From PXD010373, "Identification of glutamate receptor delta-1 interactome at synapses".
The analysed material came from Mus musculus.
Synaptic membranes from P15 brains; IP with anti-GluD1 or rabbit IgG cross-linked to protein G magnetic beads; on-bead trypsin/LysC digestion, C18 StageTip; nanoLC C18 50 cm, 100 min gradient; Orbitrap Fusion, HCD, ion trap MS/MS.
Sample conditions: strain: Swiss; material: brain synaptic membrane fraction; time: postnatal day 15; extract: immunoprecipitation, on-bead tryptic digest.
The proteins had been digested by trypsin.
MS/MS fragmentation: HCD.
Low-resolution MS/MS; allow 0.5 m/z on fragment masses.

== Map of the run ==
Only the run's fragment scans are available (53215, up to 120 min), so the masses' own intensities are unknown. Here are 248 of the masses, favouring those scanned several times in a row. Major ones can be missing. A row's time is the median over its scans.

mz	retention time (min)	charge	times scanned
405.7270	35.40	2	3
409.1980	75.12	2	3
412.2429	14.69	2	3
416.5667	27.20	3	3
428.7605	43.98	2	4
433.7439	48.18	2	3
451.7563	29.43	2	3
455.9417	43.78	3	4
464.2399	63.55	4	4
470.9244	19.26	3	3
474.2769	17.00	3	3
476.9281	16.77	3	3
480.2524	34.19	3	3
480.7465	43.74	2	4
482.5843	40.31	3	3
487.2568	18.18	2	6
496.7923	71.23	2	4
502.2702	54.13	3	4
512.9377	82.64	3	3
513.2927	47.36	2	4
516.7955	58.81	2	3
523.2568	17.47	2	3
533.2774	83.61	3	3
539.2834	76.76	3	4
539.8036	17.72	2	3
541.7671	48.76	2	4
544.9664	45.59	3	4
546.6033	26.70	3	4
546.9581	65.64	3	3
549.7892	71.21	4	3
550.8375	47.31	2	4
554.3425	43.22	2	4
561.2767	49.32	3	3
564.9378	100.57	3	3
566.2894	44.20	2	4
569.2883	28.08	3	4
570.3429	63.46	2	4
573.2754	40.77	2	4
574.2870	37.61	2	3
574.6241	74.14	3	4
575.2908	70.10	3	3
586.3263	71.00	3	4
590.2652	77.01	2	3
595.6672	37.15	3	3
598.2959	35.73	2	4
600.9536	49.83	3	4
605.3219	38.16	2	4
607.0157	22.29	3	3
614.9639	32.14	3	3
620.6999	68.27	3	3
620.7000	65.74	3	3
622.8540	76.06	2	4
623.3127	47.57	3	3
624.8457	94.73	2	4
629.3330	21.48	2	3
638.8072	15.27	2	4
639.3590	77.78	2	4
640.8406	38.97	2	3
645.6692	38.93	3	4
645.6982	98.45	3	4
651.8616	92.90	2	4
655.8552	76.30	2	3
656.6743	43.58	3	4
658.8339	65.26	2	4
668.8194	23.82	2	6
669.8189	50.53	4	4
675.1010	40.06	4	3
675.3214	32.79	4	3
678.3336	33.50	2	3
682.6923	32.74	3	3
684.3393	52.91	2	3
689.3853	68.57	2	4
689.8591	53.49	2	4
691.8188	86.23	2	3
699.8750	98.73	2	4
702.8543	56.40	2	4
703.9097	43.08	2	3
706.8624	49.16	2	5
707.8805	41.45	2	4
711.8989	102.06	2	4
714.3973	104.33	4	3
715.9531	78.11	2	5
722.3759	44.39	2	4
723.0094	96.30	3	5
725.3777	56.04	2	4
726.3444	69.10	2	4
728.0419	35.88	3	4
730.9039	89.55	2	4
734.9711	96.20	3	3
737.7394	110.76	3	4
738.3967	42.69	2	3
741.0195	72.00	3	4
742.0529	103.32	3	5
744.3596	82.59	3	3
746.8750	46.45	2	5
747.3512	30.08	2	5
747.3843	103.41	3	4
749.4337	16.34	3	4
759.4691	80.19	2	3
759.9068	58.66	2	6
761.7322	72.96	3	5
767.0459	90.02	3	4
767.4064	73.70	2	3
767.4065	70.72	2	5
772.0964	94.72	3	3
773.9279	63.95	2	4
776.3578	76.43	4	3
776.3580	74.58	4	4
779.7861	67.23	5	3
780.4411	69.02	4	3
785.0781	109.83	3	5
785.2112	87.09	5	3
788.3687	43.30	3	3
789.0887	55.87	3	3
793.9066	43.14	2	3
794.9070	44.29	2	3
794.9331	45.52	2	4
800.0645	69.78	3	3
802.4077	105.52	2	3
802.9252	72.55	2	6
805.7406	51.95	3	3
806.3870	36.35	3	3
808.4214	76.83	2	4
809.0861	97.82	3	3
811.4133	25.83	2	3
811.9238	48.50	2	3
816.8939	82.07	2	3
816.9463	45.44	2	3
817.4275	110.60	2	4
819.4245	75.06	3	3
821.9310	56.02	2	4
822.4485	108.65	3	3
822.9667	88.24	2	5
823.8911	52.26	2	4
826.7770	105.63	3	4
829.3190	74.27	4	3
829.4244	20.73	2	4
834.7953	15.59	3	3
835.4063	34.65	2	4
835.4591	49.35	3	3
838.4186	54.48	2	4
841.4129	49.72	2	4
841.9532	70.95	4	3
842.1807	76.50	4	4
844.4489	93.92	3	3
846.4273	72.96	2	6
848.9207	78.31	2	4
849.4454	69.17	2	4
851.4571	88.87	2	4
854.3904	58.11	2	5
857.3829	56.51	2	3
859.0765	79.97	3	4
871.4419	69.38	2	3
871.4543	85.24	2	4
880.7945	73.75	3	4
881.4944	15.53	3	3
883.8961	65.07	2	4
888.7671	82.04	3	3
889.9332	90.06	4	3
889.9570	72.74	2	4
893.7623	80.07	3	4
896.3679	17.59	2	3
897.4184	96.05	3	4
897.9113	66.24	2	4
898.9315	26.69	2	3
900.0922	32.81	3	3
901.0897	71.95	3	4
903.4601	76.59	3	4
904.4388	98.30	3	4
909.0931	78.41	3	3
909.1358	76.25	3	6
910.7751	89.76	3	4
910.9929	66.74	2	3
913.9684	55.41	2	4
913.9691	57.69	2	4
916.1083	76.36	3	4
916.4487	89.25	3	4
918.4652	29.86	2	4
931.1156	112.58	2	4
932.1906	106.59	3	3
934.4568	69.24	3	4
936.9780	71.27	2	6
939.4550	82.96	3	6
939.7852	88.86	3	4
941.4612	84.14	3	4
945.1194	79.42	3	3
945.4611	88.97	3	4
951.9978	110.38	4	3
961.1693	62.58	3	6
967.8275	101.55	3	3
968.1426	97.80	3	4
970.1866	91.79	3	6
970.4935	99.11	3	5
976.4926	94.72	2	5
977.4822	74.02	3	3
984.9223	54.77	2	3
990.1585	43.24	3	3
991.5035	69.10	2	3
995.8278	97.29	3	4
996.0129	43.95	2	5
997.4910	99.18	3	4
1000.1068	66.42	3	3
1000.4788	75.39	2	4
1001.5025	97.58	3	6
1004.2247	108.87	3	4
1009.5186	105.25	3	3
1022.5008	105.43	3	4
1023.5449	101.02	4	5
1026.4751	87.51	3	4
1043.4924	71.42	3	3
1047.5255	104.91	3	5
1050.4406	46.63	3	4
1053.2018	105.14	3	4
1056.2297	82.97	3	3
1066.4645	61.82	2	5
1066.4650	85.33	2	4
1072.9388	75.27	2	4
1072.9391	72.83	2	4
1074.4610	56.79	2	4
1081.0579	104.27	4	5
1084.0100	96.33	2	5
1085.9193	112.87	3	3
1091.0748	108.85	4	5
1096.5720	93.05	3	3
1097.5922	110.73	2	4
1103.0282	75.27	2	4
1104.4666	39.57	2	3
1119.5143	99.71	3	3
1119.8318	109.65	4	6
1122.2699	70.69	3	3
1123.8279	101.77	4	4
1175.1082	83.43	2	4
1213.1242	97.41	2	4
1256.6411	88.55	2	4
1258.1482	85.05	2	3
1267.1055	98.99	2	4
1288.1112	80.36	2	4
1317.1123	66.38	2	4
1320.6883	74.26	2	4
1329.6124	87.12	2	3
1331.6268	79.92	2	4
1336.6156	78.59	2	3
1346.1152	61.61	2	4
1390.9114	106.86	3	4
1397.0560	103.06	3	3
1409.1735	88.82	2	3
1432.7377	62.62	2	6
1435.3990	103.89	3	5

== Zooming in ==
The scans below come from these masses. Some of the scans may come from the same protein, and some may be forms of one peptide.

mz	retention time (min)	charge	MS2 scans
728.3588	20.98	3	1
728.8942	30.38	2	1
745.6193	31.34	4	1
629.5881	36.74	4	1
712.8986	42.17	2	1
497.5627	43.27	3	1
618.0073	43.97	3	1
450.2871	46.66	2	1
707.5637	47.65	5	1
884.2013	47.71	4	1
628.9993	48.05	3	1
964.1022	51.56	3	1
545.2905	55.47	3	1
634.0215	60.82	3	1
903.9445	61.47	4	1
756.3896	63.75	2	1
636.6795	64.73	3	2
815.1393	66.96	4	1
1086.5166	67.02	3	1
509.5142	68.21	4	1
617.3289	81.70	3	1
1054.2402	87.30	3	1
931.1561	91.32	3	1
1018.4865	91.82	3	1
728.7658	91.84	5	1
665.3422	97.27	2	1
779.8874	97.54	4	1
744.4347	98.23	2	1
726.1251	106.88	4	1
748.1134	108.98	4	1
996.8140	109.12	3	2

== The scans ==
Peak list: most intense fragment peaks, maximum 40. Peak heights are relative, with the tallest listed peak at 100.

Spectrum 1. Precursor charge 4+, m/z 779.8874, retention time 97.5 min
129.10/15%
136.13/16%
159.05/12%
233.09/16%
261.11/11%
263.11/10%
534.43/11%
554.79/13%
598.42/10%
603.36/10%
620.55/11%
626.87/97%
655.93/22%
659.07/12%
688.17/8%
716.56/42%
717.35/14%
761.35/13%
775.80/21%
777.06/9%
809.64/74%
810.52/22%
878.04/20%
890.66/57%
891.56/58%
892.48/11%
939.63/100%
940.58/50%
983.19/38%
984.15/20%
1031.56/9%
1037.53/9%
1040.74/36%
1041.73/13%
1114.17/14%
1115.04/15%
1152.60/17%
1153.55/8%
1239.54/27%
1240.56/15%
Fragment assignments:
m/z 603.36: y5+
m/z 659.07: y12++
m/z 716.56: y13++
m/z 809.64: y14++
m/z 939.63: y16++
m/z 626.87: y16+++
m/z 983.19: y17++
m/z 655.93: y17+++
m/z 1040.74: y18++
m/z 598.42: b6+
m/z 761.35: b7+
m/z 1037.53: b9+
m/z 1152.60: b10+
m/z 1239.54: b11+
m/z 620.55: b11++
m/z 1031.56: y18-H2O++
m/z 688.17: y18-H2O+++
m/z 890.66: b8+ or y15++
m/z 775.80: parent-H2O++++
m/z 136.13: imm. Y
m/z 159.05: imm. W
m/z 1153.55: b10+ iso1
m/z 1240.56: b11+ iso1
Candidate sequences:
  KILAGDYEFDSPYWDDISQAAKDLVTR | 0.90
Source protein: CaM kinase-like vesicle-associated protein (Camkv, Q3UHL1)

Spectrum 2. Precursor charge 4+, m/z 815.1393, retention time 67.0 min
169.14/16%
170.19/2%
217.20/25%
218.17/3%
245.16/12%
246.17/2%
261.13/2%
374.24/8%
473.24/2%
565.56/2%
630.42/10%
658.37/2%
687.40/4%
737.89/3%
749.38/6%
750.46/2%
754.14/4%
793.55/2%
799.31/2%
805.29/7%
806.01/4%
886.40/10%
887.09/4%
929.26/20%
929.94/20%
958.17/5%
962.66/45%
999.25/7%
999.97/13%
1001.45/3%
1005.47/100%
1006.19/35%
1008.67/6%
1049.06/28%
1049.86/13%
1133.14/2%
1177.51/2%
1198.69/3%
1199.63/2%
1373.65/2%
Fragment assignments:
m/z 749.38: y8+
m/z 1177.51: y11+
m/z 958.17: y18++
m/z 1008.67: y19++
m/z 805.29: y22+++
m/z 886.40: y24+++
m/z 1005.47: y27+++
m/z 1049.06: y28+++
m/z 245.16: b2+
m/z 374.24: b3+
m/z 565.56: b9++
m/z 217.20: a2+
m/z 929.26: b16++ or y25+++
m/z 750.46: y8+ iso1
Candidate sequences:
  LMEVEQDQRITAEEAISHEWISGNAASDK | 0.99
Source protein: CaM kinase-like vesicle-associated protein (Camkv, Q3UHL1)

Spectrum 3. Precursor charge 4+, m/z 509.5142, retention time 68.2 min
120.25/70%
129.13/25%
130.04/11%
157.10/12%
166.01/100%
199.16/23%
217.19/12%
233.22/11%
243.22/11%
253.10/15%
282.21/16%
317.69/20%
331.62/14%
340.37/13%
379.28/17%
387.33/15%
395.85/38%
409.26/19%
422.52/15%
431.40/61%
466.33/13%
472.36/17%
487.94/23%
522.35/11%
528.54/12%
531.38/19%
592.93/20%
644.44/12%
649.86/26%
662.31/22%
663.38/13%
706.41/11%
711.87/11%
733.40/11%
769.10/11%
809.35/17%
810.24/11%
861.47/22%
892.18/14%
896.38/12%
Fragment assignments:
m/z 166.01: y1+
m/z 253.10: y2+
m/z 379.28: b3+
m/z 466.33: b4+
m/z 282.21: b5++
m/z 662.31: b6+
m/z 331.62: b6++
m/z 395.85: b7++
m/z 861.47: b8+
m/z 431.40: b8++
m/z 733.40: b13++
m/z 769.10: b14++
m/z 892.18: b16++
m/z 644.44: b6-H2O+
m/z 487.94: b9++ or y8++
m/z 522.35: b10-H2O++ or y9-H2O++
m/z 531.38: y9++ or b10++
m/z 120.25: imm. F
m/z 663.38: b6+ iso1
Candidate sequences:
  KHISPVQALSEFKAMDSF | 0.99
Source protein: Catenin alpha-2 (Ctnna2, Q61301)

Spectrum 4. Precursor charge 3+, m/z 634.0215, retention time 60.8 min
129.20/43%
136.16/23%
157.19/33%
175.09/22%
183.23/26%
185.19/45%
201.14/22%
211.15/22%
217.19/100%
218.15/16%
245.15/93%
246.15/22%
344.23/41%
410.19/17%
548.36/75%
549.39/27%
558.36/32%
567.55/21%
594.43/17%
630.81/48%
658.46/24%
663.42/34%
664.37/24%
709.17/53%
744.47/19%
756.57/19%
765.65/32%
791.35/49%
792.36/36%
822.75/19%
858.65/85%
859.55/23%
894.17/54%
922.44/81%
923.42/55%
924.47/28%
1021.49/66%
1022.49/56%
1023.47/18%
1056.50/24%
Fragment assignments:
m/z 594.43: y11++
m/z 658.46: y12++
m/z 709.17: y13++
m/z 765.65: y14++
m/z 822.75: y15++
m/z 858.65: y16++
m/z 894.17: y17++
m/z 185.19: b2+
m/z 129.20: y1-H2O+
m/z 157.19: a2+
m/z 756.57: y14-H2O++ or a8+
Candidate sequences:
  IAADITQAVSLSQGIERK | 0.90
Source protein: Lysosomal-trafficking regulator (Lyst, P97412)

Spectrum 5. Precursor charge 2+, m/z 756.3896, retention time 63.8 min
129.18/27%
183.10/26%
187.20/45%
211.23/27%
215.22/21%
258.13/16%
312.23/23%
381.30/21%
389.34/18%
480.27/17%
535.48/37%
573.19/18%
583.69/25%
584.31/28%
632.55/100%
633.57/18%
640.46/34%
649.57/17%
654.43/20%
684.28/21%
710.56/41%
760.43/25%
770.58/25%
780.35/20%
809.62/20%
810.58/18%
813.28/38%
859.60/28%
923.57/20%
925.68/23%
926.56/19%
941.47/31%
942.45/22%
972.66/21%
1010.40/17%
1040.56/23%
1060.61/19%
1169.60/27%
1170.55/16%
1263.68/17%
Fragment assignments:
m/z 381.30: y3+
m/z 480.27: y4+
m/z 684.28: y6+
m/z 813.28: y7+
m/z 941.47: y8+
m/z 1040.56: y9+
m/z 1169.60: y10+
m/z 649.57: y11++
m/z 215.22: b2+
m/z 129.18: y1-H2O+
m/z 923.57: y8-H2O+
m/z 640.46: y11-H2O++
m/z 187.20: a2+
m/z 942.45: y8+ iso1
m/z 1170.55: y10+ iso1
Candidate sequences:
  TLQEVQEGFVFSK | 0.99
Source protein: Lysosomal-trafficking regulator (Lyst, P97412)

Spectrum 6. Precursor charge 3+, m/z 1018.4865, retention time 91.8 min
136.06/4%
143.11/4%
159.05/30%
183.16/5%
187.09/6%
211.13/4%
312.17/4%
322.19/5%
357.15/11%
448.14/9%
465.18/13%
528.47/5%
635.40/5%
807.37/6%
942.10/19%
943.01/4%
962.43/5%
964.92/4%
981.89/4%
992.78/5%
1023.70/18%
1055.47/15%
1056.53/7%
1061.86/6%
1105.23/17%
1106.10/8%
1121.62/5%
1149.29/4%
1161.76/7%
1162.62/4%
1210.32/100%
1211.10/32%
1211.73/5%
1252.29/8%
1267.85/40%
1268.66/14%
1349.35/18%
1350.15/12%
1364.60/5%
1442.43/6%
Fragment assignments:
m/z 1055.47: y9+
m/z 528.47: y9++
m/z 942.10: y16++
m/z 1023.70: y17++
m/z 1105.23: y18++
m/z 1161.76: y19++
m/z 1210.32: y20++
m/z 807.37: y20+++
m/z 1267.85: y21++
m/z 1349.35: y22++
m/z 1442.43: y23++
m/z 357.15: b3+
m/z 635.40: b5+
m/z 143.11: a2+
m/z 136.06: imm. Y
m/z 159.05: imm. W
m/z 1056.53: y9+ iso1
Candidate sequences:
  AVWYDPIYYPTSWQLDPTEGPNRER | 0.90
Source protein: Lysosomal-trafficking regulator (Lyst, P97412)

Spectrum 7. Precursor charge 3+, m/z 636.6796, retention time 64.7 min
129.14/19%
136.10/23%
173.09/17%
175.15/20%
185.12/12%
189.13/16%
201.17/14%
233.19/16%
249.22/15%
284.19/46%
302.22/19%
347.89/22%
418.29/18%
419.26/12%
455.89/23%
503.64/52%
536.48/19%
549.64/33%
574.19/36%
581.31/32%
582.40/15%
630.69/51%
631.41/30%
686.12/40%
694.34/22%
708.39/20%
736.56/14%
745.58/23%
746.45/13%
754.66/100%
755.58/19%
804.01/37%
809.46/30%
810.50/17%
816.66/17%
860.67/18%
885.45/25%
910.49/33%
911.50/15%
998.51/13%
Fragment assignments:
m/z 175.15: y1+
m/z 418.29: y3+
m/z 581.31: y4+
m/z 694.34: y5+
m/z 347.89: y5++
m/z 809.46: y6+
m/z 910.49: y7+
m/z 455.89: y7++
m/z 686.12: y11++
m/z 754.66: y12++
m/z 804.01: y13++
m/z 536.48: y13+++
m/z 860.67: y14++
m/z 574.19: y14+++
m/z 189.13: b2+
m/z 302.22: b3+
m/z 885.45: b8+
m/z 998.51: b9+
m/z 284.19: b3-H2O+
m/z 630.69: parent-H2O+++
m/z 136.10: imm. Y
m/z 582.40: y4+ iso1
m/z 810.50: y6+ iso1
m/z 911.50: y7+ iso1
Candidate sequences:
  STLVHSLFLTDLYKDR | 0.99
Source protein: Septin-5 (Septin5, Q9Z2Q6)

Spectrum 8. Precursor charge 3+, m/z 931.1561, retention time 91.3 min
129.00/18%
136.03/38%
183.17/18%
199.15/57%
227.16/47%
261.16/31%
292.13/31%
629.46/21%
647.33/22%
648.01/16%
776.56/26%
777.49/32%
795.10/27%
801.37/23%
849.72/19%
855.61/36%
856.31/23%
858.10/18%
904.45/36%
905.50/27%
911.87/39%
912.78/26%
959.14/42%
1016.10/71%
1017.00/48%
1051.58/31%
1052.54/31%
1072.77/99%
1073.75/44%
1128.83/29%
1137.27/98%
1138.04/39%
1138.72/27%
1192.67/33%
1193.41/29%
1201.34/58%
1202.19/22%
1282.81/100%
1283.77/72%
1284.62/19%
Fragment assignments:
m/z 858.10: y15++
m/z 959.14: y17++
m/z 1016.10: y18++
m/z 1072.77: y19++
m/z 1137.27: y20++
m/z 1201.34: y21++
m/z 1282.81: y22++
m/z 855.61: y22+++
m/z 227.16: b2+
m/z 647.33: b5+
m/z 129.00: y1-H2O+
m/z 629.46: b5-H2O+
m/z 856.31: b7-H2O+
m/z 199.15: a2+
m/z 801.37: y14++ or y21+++
m/z 136.03: imm. Y
Candidate sequences:
  IIYQELNSDIIDILRTPENTSQSK picked at isotope +1 | 0.90
Source protein: Lysosomal-trafficking regulator (Lyst, P97412)

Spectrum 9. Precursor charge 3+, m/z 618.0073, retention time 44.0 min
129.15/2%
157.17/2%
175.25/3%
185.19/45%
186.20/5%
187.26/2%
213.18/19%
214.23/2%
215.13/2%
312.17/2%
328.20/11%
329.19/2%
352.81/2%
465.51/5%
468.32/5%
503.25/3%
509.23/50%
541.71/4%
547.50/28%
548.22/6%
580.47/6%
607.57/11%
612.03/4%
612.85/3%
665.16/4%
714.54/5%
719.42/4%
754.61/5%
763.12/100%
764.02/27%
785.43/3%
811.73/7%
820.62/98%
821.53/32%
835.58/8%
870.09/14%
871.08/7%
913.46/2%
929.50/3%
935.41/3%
Fragment assignments:
m/z 175.25: y1+
m/z 929.50: y7+
m/z 465.51: y7++
m/z 607.57: y9++
m/z 665.16: y10++
m/z 763.12: y12++
m/z 509.23: y12+++
m/z 820.62: y13++
m/z 547.50: y13+++
m/z 870.09: y14++
m/z 580.47: y14+++
m/z 213.18: b2+
m/z 328.20: b3+
m/z 157.17: y1-H2O+
m/z 185.19: a2+
Candidate sequences:
  LVDPVDRKPTEIQWR | 0.99
Source protein: Large ribosomal subunit protein uL24m (Mrpl24, Q9CQ06)

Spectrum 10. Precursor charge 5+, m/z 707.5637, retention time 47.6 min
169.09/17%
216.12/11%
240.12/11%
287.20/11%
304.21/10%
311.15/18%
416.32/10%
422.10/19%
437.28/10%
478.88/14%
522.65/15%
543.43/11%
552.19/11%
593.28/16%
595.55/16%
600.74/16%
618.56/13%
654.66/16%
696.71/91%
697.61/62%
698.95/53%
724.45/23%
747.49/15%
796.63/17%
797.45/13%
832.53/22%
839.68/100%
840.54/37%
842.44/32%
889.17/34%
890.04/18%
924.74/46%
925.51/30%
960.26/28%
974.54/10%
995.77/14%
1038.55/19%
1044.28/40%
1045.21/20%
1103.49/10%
Fragment assignments:
m/z 618.56: y11++
m/z 839.68: y17++
m/z 889.17: y18++
m/z 593.28: y18+++
m/z 924.74: y19++
m/z 960.26: y20++
m/z 995.77: y21++
m/z 1044.28: y22++
m/z 696.71: y22+++
m/z 304.21: b2+
m/z 437.28: b7++
m/z 974.54: b8+
m/z 1103.49: b9+
m/z 552.19: b9++
m/z 724.45: b12++
Candidate sequences:
  FRPENQTTESQEPAAAVGGAVSAAMVKPHPTVQK | 0.90
Source protein: RalBP1-associated Eps domain-containing protein 2 (Reps2, Q80XA6)

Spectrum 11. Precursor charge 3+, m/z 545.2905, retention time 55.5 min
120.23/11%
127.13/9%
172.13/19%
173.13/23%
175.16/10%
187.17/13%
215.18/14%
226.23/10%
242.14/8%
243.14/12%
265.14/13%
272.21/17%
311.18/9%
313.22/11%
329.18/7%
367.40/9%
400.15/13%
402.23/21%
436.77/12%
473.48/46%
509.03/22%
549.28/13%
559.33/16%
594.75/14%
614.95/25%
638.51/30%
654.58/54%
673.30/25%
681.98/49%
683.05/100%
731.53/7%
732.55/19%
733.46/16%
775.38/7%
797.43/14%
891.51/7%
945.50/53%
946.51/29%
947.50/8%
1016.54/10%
Fragment assignments:
m/z 945.50: y8+
m/z 473.48: y8++
m/z 1016.54: y9+
m/z 509.03: y9++
m/z 559.33: y10++
m/z 594.75: y11++
m/z 638.51: y12++
m/z 681.98: y13++
m/z 731.53: y14++
m/z 173.13: b2+
m/z 272.21: b3+
m/z 367.40: y6++ or y10-H2O+++
m/z 120.23: imm. F
m/z 946.51: y8+ iso1
Candidate sequences:
  GDVSSATAPDLGFLRK | 0.99
Source protein: Lysosomal-trafficking regulator (Lyst, P97412)

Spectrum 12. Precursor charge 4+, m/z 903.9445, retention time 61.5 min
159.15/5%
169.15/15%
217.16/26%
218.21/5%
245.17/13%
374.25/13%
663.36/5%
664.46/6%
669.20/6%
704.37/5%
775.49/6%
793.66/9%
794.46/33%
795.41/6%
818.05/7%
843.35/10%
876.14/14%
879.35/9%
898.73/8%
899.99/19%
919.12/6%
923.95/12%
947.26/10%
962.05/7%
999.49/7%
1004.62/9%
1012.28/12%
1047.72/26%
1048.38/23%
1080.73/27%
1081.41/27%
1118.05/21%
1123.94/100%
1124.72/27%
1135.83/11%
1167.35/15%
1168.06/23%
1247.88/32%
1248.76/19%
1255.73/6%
Against scan 2, this peptide measures about 355.22 Da heavier. The peaks in common include scan 2's b2+. Moved by the same mass, divided by the ion's charge: that scan's y18++ to 1135.83 (y21++ here), y24+++ to 1004.62 (y27+++ here), y27+++ to 1123.94 (y30+++ here), y28+++ to 1167.35 (y31+++ here).
Fragment assignments:
m/z 704.37: y6+
m/z 775.49: y7+
m/z 1135.83: y21++
m/z 1004.62: y27+++
m/z 1047.72: y28+++
m/z 1123.94: y30+++
m/z 1167.35: y31+++
m/z 245.17: b2+
m/z 947.26: b25+++
m/z 217.16: a2+
m/z 374.25: y3+ or b3+
m/z 879.35: y16++ or b23-H2O+++
m/z 1080.73: y29+++ or b29+++
m/z 159.15: imm. W
Candidate sequences:
  LMEVEQDQRITAEEAISHEWISGNAASDKNIK | 0.90
Source protein: CaM kinase-like vesicle-associated protein (Camkv, Q3UHL1)

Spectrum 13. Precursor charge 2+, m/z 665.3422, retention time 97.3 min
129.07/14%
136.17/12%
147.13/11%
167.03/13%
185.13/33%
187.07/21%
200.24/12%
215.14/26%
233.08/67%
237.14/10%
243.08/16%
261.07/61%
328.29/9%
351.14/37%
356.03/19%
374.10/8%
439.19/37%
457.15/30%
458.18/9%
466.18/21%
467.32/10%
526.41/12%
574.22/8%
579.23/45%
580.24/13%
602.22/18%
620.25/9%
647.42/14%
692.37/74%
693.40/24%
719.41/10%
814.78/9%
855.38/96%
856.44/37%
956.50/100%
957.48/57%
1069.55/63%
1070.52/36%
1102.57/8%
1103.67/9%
Fragment assignments:
m/z 147.13: y1+
m/z 351.14: y3+
m/z 466.18: y4+
m/z 579.23: y5+
m/z 692.37: y6+
m/z 855.38: y7+
m/z 956.50: y8+
m/z 1069.55: y9+
m/z 261.07: b2+
m/z 374.10: b3+
m/z 129.07: y1-H2O+
m/z 526.41: y9-H2O++
m/z 243.08: b2-H2O+
m/z 356.03: b3-H2O+
m/z 457.15: b4-H2O+
m/z 620.25: b5-H2O+
m/z 233.08: a2+
m/z 136.17: imm. Y
m/z 458.18: b4-H2O+ iso1
m/z 580.24: y5+ iso1
m/z 693.40: y6+ iso1
m/z 856.44: y7+ iso1
m/z 957.48: y8+ iso1
m/z 1070.52: y9+ iso1
Candidate sequences:
  EMLTYLLDGFK | 0.99
Source protein: Lysosomal-trafficking regulator (Lyst, P97412)

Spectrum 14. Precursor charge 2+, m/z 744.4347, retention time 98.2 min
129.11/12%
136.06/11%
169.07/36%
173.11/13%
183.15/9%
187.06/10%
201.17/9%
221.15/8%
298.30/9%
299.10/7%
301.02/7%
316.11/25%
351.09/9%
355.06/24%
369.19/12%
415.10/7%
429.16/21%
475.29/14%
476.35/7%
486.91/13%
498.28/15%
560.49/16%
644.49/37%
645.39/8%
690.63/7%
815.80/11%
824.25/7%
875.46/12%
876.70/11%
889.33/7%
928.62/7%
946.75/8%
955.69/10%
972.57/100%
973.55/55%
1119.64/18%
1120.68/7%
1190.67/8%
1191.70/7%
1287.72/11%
Fragment assignments:
m/z 875.46: y7+
m/z 972.57: y8+
m/z 486.91: y8++
m/z 1119.64: y9+
m/z 560.49: y9++
m/z 1190.67: y10+
m/z 1287.72: y11+
m/z 644.49: y11++
m/z 201.17: b2+
m/z 298.30: b3+
m/z 369.19: b4+
m/z 183.15: b2-H2O+
m/z 351.09: b4-H2O+
m/z 173.11: a2+
m/z 498.28: y4+ or b5-H2O+
m/z 136.06: imm. Y
m/z 973.55: y8+ iso1
m/z 1120.68: y9+ iso1
m/z 1191.70: y10+ iso1
Candidate sequences:
  SLPAFPTYLPLIR | 0.99
Source protein: Lysosomal-trafficking regulator (Lyst, P97412)

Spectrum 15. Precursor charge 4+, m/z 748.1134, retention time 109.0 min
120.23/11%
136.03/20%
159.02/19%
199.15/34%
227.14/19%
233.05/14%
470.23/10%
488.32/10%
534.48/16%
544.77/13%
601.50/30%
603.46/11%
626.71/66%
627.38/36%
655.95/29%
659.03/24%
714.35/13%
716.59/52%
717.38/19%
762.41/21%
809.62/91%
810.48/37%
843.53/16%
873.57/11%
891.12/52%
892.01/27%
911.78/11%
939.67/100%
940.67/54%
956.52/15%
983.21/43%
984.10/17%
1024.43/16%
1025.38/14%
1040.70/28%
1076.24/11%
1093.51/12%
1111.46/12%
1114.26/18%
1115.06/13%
Fragment assignments:
m/z 488.32: y4+
m/z 603.46: y5+
m/z 873.57: y8+
m/z 544.77: y10++
m/z 601.50: y11++
m/z 659.03: y12++
m/z 716.59: y13++
m/z 809.62: y14++
m/z 891.12: y15++
m/z 939.67: y16++
m/z 626.71: y16+++
m/z 983.21: y17++
m/z 655.95: y17+++
m/z 1040.70: y18++
m/z 1114.26: y19++
m/z 227.14: b2+
m/z 470.23: b5+
m/z 762.41: b7+
m/z 1024.43: b9+
m/z 1111.46: b10+
m/z 714.35: y6-NH3+
m/z 1093.51: b10-H2O+
m/z 199.15: a2+
m/z 120.23: imm. F
m/z 136.03: imm. Y
m/z 159.02: imm. W
Candidate sequences:
  ILAGDYEFDSPYWDDISQAAKDLVTR picked at isotope +1 | 0.99
Source protein: CaM kinase-like vesicle-associated protein (Camkv, Q3UHL1)

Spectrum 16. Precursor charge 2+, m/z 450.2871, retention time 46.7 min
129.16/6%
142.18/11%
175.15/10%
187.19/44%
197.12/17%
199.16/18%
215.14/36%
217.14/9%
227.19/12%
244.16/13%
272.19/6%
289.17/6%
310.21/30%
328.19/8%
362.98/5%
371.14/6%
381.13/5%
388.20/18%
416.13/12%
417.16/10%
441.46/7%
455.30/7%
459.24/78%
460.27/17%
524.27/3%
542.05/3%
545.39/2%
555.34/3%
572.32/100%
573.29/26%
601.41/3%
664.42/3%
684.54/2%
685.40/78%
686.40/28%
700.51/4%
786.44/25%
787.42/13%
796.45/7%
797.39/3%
Fragment assignments:
m/z 175.15: y1+
m/z 289.17: y2+
m/z 388.20: y3+
m/z 459.24: y4+
m/z 572.32: y5+
m/z 685.40: y6+
m/z 786.44: y7+
m/z 215.14: b2+
m/z 328.19: b3+
m/z 272.19: y2-NH3+
m/z 371.14: y3-NH3+
m/z 555.34: y5-NH3+
m/z 197.12: b2-H2O+
m/z 310.21: b3-H2O+
m/z 187.19: a2+
m/z 460.27: y4+ iso1
m/z 573.29: y5+ iso1
m/z 686.40: y6+ iso1
m/z 787.42: y7+ iso1
Candidate sequences:
  LTILAVNR | 0.99
Source protein: Lysosomal-trafficking regulator (Lyst, P97412)

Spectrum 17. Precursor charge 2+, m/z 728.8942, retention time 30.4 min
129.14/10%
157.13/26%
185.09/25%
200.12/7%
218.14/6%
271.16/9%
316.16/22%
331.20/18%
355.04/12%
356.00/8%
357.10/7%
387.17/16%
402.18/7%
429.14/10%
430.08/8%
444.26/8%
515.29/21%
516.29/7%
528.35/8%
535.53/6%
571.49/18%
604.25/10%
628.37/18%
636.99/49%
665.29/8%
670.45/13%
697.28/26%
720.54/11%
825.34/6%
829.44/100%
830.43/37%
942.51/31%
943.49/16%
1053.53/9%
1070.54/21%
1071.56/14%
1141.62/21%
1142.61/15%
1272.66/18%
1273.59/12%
Fragment assignments:
m/z 218.14: y2+
m/z 604.25: y5+
m/z 829.44: y7+
m/z 942.51: y8+
m/z 1070.54: y9+
m/z 1141.62: y10+
m/z 571.49: y10++
m/z 1272.66: y11+
m/z 636.99: y11++
m/z 185.09: b2+
m/z 316.16: b3+
m/z 387.17: b4+
m/z 515.29: b5+
m/z 628.37: b6+
m/z 129.14: y1-H2O+
m/z 200.12: y2-H2O+
m/z 1053.53: y9-NH3+
m/z 157.13: a2+
m/z 825.34: a8+
m/z 516.29: b5+ iso1
m/z 830.43: y7+ iso1
m/z 943.49: y8+ iso1
m/z 1071.56: y9+ iso1
m/z 1142.61: y10+ iso1
m/z 1273.59: y11+ iso1
Candidate sequences:
  AIMAQLPQEEKAK | 0.99
Source protein: Catenin alpha-2 (Ctnna2, Q61301)

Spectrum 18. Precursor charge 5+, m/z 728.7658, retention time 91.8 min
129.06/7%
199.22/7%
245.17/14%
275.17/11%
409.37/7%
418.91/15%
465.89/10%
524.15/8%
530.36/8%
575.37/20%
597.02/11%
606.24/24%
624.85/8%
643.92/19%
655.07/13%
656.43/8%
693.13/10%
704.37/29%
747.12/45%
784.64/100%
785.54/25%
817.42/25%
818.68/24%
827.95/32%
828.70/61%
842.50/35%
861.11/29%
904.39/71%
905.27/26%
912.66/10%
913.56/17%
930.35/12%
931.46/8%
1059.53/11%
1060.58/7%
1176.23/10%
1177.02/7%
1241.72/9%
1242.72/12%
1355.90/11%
Fragment assignments:
m/z 275.17: y3+
m/z 575.37: y6+
m/z 704.37: y7+
m/z 817.42: y8+
m/z 409.37: y8++
m/z 465.89: y9++
m/z 1059.53: y10+
m/z 530.36: y10++
m/z 418.91: b7++
m/z 524.15: b9++
m/z 624.85: b11++
m/z 747.12: b13++
m/z 643.92: b16+++
m/z 1176.23: b20++
m/z 784.64: b20+++
m/z 1241.72: b21++
m/z 827.95: b21+++
m/z 861.11: b22+++
m/z 1355.90: b23++
m/z 1060.58: y10+ iso1
Candidate sequences:
  RRPVVVEPISDEDWHLFCGDMVEILEGKDAGK | 0.99
Source protein: Large ribosomal subunit protein uL24m (Mrpl24, Q9CQ06)

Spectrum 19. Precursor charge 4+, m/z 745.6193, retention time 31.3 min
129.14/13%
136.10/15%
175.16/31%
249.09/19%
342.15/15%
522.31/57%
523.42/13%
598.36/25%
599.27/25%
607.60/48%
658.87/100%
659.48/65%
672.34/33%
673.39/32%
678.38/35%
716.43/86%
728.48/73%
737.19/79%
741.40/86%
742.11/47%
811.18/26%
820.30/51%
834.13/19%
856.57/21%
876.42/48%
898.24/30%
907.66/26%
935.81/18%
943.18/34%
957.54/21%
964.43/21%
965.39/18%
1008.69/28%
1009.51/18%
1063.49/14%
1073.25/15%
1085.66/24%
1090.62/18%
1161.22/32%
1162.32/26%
Fragment assignments: no assignments
Candidate sequences: unassigned

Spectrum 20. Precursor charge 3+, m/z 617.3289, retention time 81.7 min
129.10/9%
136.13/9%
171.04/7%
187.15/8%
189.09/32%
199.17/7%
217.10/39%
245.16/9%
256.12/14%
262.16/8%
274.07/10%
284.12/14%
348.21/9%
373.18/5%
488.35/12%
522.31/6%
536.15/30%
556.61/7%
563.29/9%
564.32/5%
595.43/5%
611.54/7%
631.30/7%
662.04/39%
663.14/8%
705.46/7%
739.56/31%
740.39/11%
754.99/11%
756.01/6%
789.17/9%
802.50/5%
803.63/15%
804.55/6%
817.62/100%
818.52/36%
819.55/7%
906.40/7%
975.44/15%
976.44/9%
Fragment assignments:
m/z 262.16: y2+
m/z 556.61: y9++
m/z 789.17: y13++
m/z 817.62: y14++
m/z 217.10: b2+
m/z 274.07: b3+
m/z 129.10: y1-H2O+
m/z 245.16: y2-NH3+
m/z 199.17: b2-H2O+
m/z 256.12: b3-H2O+
m/z 189.09: a2+
m/z 187.15: b4++ or y3-H2O++
m/z 739.56: y12++ or b7+
m/z 611.54: parent-H2O+++
m/z 136.13: imm. Y
Candidate sequences:
  SEGVLRPPLSYLFEDK | 0.90
Source protein: Lysosomal-trafficking regulator (Lyst, P97412)

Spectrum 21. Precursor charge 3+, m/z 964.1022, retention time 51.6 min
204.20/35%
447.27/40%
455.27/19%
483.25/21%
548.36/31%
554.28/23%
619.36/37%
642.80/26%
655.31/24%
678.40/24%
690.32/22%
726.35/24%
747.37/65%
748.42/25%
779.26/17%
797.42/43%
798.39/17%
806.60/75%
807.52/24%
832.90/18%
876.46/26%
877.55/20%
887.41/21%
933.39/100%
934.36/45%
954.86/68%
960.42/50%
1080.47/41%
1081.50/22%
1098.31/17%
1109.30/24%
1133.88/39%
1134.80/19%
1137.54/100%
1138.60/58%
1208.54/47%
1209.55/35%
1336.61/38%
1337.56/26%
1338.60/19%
Fragment assignments:
m/z 447.27: y5+
m/z 548.36: y6+
m/z 619.36: y7+
m/z 690.32: y8+
m/z 747.37: y9+
m/z 876.46: y10+
m/z 933.39: y11+
m/z 1080.47: y12+
m/z 1137.54: y13+
m/z 1208.54: y14+
m/z 1336.61: y16+
m/z 954.86: y22++
m/z 483.25: b6+
m/z 554.28: b7+
m/z 655.31: b8+
m/z 726.35: b9+
m/z 797.42: b10+
m/z 642.80: b15++
m/z 678.40: b16++
m/z 806.60: b19++
m/z 455.27: a6+
m/z 748.42: y9+ iso1
m/z 798.39: b10+ iso1
m/z 934.36: y11+ iso1
m/z 1081.50: y12+ iso1
m/z 1138.60: y13+ iso1
m/z 1209.55: y14+ iso1
Candidate sequences:
  GPEGAAATAAGEDEGAAQGAAGFGEGAATGGASR | 0.99
Source protein: GNAS complex locus (Gnas, A0A571BE38)

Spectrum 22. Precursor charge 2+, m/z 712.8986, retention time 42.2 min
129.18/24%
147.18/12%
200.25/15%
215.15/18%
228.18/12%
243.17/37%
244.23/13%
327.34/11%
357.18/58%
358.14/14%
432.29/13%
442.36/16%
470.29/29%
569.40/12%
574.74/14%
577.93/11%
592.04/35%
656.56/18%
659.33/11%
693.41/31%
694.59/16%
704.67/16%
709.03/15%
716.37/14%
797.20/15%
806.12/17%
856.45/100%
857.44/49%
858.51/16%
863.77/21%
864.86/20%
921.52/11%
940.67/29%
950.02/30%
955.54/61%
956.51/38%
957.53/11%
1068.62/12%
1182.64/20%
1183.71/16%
Fragment assignments:
m/z 147.18: y1+
m/z 693.41: y5+
m/z 856.45: y6+
m/z 955.54: y7+
m/z 1068.62: y8+
m/z 1182.64: y9+
m/z 592.04: y9++
m/z 656.56: y10++
m/z 243.17: b2+
m/z 357.18: b3+
m/z 470.29: b4+
m/z 569.40: b5+
m/z 129.18: y1-H2O+
m/z 215.15: a2+
m/z 442.36: a4+
m/z 358.14: b3+ iso1
m/z 694.59: y5+ iso1
m/z 857.44: y6+ iso1
m/z 956.51: y7+ iso1
m/z 1183.71: y9+ iso1
Candidate sequences:
  LENLVYYNRLK | 0.99
Source protein: CaM kinase-like vesicle-associated protein (Camkv, Q3UHL1)

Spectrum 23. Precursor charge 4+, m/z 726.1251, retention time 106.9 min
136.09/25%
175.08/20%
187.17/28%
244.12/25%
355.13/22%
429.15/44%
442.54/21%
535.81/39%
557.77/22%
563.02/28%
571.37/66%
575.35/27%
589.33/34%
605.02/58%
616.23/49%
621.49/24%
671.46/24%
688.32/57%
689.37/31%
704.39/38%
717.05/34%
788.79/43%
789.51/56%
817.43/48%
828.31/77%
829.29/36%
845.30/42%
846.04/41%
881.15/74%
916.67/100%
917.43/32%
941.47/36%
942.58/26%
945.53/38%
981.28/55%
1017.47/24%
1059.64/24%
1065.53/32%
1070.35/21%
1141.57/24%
Fragment assignments:
m/z 175.08: y1+
m/z 788.79: y13++
m/z 845.30: y14++
m/z 881.15: y15++
m/z 916.67: y16++
m/z 981.28: y17++
m/z 616.23: b5+
m/z 828.31: b7+
m/z 941.47: b8+
m/z 1070.35: b9+
m/z 535.81: b9++
m/z 1141.57: b10+
m/z 571.37: b10++
m/z 1017.47: y8-NH3+
m/z 136.09: imm. Y
m/z 829.29: b7+ iso1
m/z 942.58: b8+ iso1
Candidate sequences:
  HSYLDPDLEAAINEVLSYKPVPFQR | 0.90
Source protein: Unconventional myosin-XVIIIa (Myo18a, A0A4Y5WWJ7)

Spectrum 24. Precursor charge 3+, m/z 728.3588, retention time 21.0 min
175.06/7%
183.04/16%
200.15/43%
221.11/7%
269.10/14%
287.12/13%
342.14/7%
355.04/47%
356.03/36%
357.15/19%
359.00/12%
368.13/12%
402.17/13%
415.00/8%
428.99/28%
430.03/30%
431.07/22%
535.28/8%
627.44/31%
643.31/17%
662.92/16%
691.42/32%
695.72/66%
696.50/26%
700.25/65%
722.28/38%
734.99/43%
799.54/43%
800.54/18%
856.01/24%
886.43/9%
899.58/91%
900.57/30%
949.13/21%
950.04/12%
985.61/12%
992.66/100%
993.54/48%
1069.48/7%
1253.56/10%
Fragment assignments:
m/z 175.06: y1+
m/z 1069.48: y9+
m/z 535.28: y9++
m/z 1253.56: y11+
m/z 627.44: y11++
m/z 662.92: y12++
m/z 734.99: y14++
m/z 799.54: y15++
m/z 856.01: y16++
m/z 899.58: y17++
m/z 949.13: y18++
m/z 992.66: y19++
m/z 200.15: b2+
m/z 287.12: b3+
m/z 183.04: b2-NH3+
m/z 269.10: b3-H2O+
m/z 368.13: b4-H2O+
m/z 722.28: parent-H2O+++
Candidate sequences:
  AQSVSLEGSAPSPSPTHTHHR | 0.99
Source protein: RAS guanyl-releasing protein 2 (Rasgrp2, Q9QUG9)

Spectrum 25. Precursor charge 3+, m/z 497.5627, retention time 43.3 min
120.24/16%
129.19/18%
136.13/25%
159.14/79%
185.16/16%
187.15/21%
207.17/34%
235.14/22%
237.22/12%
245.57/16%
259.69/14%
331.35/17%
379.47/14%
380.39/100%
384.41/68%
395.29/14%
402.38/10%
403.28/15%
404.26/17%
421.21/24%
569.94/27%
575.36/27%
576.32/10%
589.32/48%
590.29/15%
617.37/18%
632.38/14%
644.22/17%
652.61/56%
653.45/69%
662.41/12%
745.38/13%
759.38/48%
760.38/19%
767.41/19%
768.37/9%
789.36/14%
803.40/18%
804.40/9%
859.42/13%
Fragment assignments:
m/z 789.36: y6+
m/z 395.29: y6++
m/z 617.37: y10++
m/z 187.15: b2+
m/z 589.32: b6+
m/z 159.14: a2+
m/z 652.61: y11++ or y5+
m/z 590.29: b6+ iso1
Candidate sequences:
  SVASDELHSMMQR | 0.90
Source protein: Lysosomal-trafficking regulator (Lyst, P97412)

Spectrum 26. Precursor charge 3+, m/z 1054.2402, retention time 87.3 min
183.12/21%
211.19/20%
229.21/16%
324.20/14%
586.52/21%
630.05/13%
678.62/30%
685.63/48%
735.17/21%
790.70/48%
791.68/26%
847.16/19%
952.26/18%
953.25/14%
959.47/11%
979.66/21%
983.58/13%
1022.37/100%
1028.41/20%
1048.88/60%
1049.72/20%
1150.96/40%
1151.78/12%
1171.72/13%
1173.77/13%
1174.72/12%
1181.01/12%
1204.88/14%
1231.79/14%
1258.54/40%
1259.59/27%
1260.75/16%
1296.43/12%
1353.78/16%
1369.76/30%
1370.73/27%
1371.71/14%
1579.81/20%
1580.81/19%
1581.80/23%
Fragment assignments:
m/z 959.47: y8+
m/z 1171.72: y10+
m/z 586.52: y10++
m/z 1369.76: y12+
m/z 685.63: y12++
m/z 1579.81: y14+
m/z 790.70: y14++
m/z 847.16: y15++
m/z 952.26: y17++
m/z 1258.54: b11+
m/z 630.05: b11++
m/z 678.62: b12++
m/z 735.17: b13++
m/z 1581.80: b14+
m/z 1259.59: b11+ iso1
m/z 1370.73: y12+ iso1
m/z 1580.81: y14+ iso1
Candidate sequences:
  LTQDSRMESPIPILPLPTPDAETEKLIR | 0.90
Source protein: Septin-5 (Septin5, Q9Z2Q6)

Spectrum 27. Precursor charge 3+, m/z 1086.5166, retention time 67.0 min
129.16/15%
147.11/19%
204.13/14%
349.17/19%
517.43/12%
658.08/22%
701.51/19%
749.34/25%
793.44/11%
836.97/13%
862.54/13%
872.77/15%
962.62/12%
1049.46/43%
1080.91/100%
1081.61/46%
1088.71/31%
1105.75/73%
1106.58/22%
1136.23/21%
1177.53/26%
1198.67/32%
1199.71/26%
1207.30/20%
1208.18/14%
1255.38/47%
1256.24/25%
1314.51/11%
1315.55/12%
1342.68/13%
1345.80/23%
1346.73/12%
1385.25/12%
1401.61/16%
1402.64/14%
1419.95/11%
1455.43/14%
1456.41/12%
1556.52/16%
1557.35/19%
Fragment assignments:
m/z 147.11: y1+
m/z 349.17: y3+
m/z 749.34: y8+
m/z 862.54: y9+
m/z 1177.53: y11+
m/z 1314.51: y12+
m/z 658.08: y12++
m/z 1401.61: y13+
m/z 701.51: y13++
m/z 793.44: y15++
m/z 1207.30: y22++
m/z 836.97: b14++
m/z 872.77: b15++
m/z 1105.75: b19++
m/z 1198.67: b20++
m/z 1255.38: b21++
m/z 1419.95: b25++
m/z 1455.43: b26++
m/z 1556.52: b28++
m/z 129.16: y1-H2O+
m/z 1080.91: parent-H2O+++
m/z 1402.64: y13+ iso1
Candidate sequences:
  LMEVEQDQRITAEEAISHEWISGNAASDK | 0.90
Source protein: CaM kinase-like vesicle-associated protein (Camkv, Q3UHL1)

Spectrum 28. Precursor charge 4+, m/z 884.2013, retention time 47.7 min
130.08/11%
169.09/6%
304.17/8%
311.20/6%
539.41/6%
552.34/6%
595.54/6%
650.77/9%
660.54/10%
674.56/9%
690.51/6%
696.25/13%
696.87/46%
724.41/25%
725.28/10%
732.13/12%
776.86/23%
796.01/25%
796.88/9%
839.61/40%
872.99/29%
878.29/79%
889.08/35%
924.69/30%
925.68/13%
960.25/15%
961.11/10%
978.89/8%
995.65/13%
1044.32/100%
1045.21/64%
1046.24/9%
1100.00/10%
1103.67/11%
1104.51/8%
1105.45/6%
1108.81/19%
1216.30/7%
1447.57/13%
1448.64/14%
The same neutral mass as scan 10, at another charge and at about the same time. The peaks in common include that scan's b12++, y17++, y18++, y19++, y20++, y21++, y22++ and y22+++.
Fragment assignments:
m/z 839.61: y17++
m/z 889.08: y18++
m/z 924.69: y19++
m/z 960.25: y20++
m/z 995.65: y21++
m/z 1044.32: y22++
m/z 696.87: y22+++
m/z 1108.81: y23++
m/z 1216.30: y25++
m/z 304.17: b2+
m/z 1103.67: b9+
m/z 552.34: b9++
m/z 595.54: b10++
m/z 1447.57: b12+
m/z 724.41: b12++
m/z 130.08: y1-NH3+
m/z 690.51: y22-H2O+++
m/z 1100.00: y23-NH3++ or y23-H2O++
m/z 1104.51: b9+ iso1
m/z 1448.64: b12+ iso1
Candidate sequences:
  FRPENQTTESQEPAAAVGGAVSAAMVKPHPTVQK | 0.90
Source protein: RalBP1-associated Eps domain-containing protein 2 (Reps2, Q80XA6)

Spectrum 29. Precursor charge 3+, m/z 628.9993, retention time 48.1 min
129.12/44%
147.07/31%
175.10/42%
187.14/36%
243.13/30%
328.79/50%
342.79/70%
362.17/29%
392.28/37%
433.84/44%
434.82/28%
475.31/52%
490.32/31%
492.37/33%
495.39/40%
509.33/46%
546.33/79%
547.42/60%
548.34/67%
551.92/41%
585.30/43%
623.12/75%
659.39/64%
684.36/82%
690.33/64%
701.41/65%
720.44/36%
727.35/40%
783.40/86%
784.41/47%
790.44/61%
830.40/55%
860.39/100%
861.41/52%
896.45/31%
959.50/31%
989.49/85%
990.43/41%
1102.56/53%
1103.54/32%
Fragment assignments:
m/z 175.10: y1+
m/z 475.31: y3+
m/z 690.33: y5+
m/z 860.39: y7+
m/z 989.49: y8+
m/z 495.39: y8++
m/z 1102.56: y9+
m/z 551.92: y9++
m/z 585.30: b4+
m/z 684.36: b5+
m/z 342.79: b5++
m/z 783.40: b6+
m/z 392.28: b6++
m/z 896.45: b7+
m/z 362.17: y9-H2O+++
m/z 623.12: parent-H2O+++
m/z 784.41: b6+ iso1
m/z 861.41: y7+ iso1
m/z 990.43: y8+ iso1
m/z 1103.54: y9+ iso1
Candidate sequences:
  QRNWVVLEGLNTHYR | 0.99
Source protein: Large ribosomal subunit protein uL24m (Mrpl24, Q9CQ06)

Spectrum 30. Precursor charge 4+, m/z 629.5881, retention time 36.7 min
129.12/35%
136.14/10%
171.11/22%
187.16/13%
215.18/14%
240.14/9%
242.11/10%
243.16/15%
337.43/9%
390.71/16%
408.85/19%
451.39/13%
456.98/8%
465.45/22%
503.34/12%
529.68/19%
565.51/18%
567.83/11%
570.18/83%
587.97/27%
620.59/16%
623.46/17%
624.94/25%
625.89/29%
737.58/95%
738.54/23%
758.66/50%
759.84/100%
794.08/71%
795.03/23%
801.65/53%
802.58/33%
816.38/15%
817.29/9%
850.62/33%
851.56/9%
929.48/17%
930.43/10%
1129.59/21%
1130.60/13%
Fragment assignments:
m/z 503.34: y4+
m/z 337.43: y6++
m/z 737.58: y13++
m/z 794.08: y14++
m/z 529.68: y14+++
m/z 850.62: y15++
m/z 758.66: y20+++
m/z 801.65: y21+++
m/z 243.16: b2+
m/z 816.38: b7+
m/z 408.85: b7++
m/z 929.48: b8+
m/z 465.45: b8++
m/z 129.12: y1-H2O+
m/z 215.18: a2+
m/z 565.51: b10++ or y10++
m/z 1129.59: y10+ or b10+
m/z 817.29: b7+ iso1
m/z 930.43: b8+ iso1
Candidate sequences:
  IEKEGMQLISEKPETEAVVKEK | 0.90
Source protein: Spectrin beta chain, non-erythrocytic 1 (Sptbn1, Q62261)

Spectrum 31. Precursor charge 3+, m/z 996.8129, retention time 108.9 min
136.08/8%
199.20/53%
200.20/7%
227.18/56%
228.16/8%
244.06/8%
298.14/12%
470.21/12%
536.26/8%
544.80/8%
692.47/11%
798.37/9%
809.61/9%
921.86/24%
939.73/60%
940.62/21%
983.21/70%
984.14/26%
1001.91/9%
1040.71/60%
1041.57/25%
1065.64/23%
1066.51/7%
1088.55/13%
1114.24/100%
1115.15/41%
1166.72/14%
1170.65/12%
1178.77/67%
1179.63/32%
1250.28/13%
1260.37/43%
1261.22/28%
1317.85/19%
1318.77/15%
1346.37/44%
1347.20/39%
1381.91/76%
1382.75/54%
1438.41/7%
Against scan 1, this peptide measures about 128.10 Da lighter. Recurring here: that scan's y14++, y16++, y17++ and y18++. Moved by the same mass: that scan's b6+ to 470.21 (b5+ here).
Fragment assignments:
m/z 1088.55: y10+
m/z 544.80: y10++
m/z 809.61: y14++
m/z 939.73: y16++
m/z 983.21: y17++
m/z 1040.71: y18++
m/z 1114.24: y19++
m/z 1178.77: y20++
m/z 1260.37: y21++
m/z 1317.85: y22++
m/z 1346.37: y23++
m/z 1381.91: y24++
m/z 921.86: y24+++
m/z 1438.41: y25++
m/z 227.18: b2+
m/z 298.14: b3+
m/z 470.21: b5+
m/z 199.20: a2+
m/z 136.08: imm. Y
Candidate sequences:
  ILAGDYEFDSPYWDDISQAAKDLVTR | 0.99
Source protein: CaM kinase-like vesicle-associated protein (Camkv, Q3UHL1)

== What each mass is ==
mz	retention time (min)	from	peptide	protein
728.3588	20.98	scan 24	AQSVSLEGSAPSPSPTHTHHR	Rasgrp2
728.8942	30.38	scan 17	AIMAQLPQEEKAK	Ctnna2
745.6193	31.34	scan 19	unlabelled	-
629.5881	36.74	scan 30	IEKEGMQLISEKPETEAVVKEK	Sptbn1
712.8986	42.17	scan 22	LENLVYYNRLK	Camkv
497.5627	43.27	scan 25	SVASDELHSMMQR	Lyst
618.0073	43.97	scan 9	LVDPVDRKPTEIQWR	Mrpl24
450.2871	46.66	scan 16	LTILAVNR	Lyst
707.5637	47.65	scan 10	FRPENQTTESQEPAAAVGGAVSAAMVKPHPTVQK	Reps2
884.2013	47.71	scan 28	FRPENQTTESQEPAAAVGGAVSAAMVKPHPTVQK	Reps2
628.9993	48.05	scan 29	QRNWVVLEGLNTHYR	Mrpl24
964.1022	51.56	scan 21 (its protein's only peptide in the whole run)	GPEGAAATAAGEDEGAAQGAAGFGEGAATGGASR	Gnas (rests on one peptide)
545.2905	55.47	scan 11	GDVSSATAPDLGFLRK	Lyst
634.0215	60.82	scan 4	IAADITQAVSLSQGIERK	Lyst
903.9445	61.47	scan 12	LMEVEQDQRITAEEAISHEWISGNAASDKNIK	Camkv
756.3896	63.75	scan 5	TLQEVQEGFVFSK	Lyst
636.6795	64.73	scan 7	STLVHSLFLTDLYKDR	Septin5
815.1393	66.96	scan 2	LMEVEQDQRITAEEAISHEWISGNAASDK	Camkv
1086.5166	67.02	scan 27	LMEVEQDQRITAEEAISHEWISGNAASDK	Camkv
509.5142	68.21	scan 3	KHISPVQALSEFKAMDSF	Ctnna2
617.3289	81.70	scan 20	SEGVLRPPLSYLFEDK	Lyst
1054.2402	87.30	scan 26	LTQDSRMESPIPILPLPTPDAETEKLIR	Septin5
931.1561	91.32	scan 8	IIYQELNSDIIDILRTPENTSQSK picked at isotope +1	Lyst
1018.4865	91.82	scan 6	AVWYDPIYYPTSWQLDPTEGPNRER	Lyst
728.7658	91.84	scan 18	RRPVVVEPISDEDWHLFCGDMVEILEGKDAGK	Mrpl24
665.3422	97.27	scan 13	EMLTYLLDGFK	Lyst
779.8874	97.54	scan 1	KILAGDYEFDSPYWDDISQAAKDLVTR	Camkv
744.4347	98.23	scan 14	SLPAFPTYLPLIR	Lyst
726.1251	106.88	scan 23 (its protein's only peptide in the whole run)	HSYLDPDLEAAINEVLSYKPVPFQR	Myo18a (rests on one peptide)
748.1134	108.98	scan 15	ILAGDYEFDSPYWDDISQAAKDLVTR picked at isotope +1	Camkv
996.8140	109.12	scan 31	ILAGDYEFDSPYWDDISQAAKDLVTR	Camkv

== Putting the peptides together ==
- Scans 1, 2, 12, 15, 22, 27 and 31: 5 peptides of CaM kinase-like vesicle-associated protein (Camkv, Q3UHL1). These scans cover residues 148-158 and 239-297 of its 512 residues.
- Scans 3 and 17: 2 peptides of Catenin alpha-2 (Ctnna2, Q61301). These scans cover residues 670-682 and 936-953 of its 953 residues.
- Scans 4, 5, 6, 8, 11, 13, 14, 16, 20 and 25: 10 peptides of Lysosomal-trafficking regulator (Lyst, P97412). These scans cover residues 381-393, 1035-1050, 2099-2111, 2599-2611, 2633-2664, 2691-2701, 2873-2890, 2922-2946 and 2968-2983 of its 3788 residues.
- Scans 7 and 26: 2 peptides of Septin-5 (Septin5, Q9Z2Q6). These scans cover residues 58-73 and 319-346 of its 369 residues.
- Scans 9, 18 and 29: 3 peptides of Large ribosomal subunit protein uL24m (Mrpl24, Q9CQ06). These scans cover residues 41-72, 82-96 and 122-136 of its 216 residues.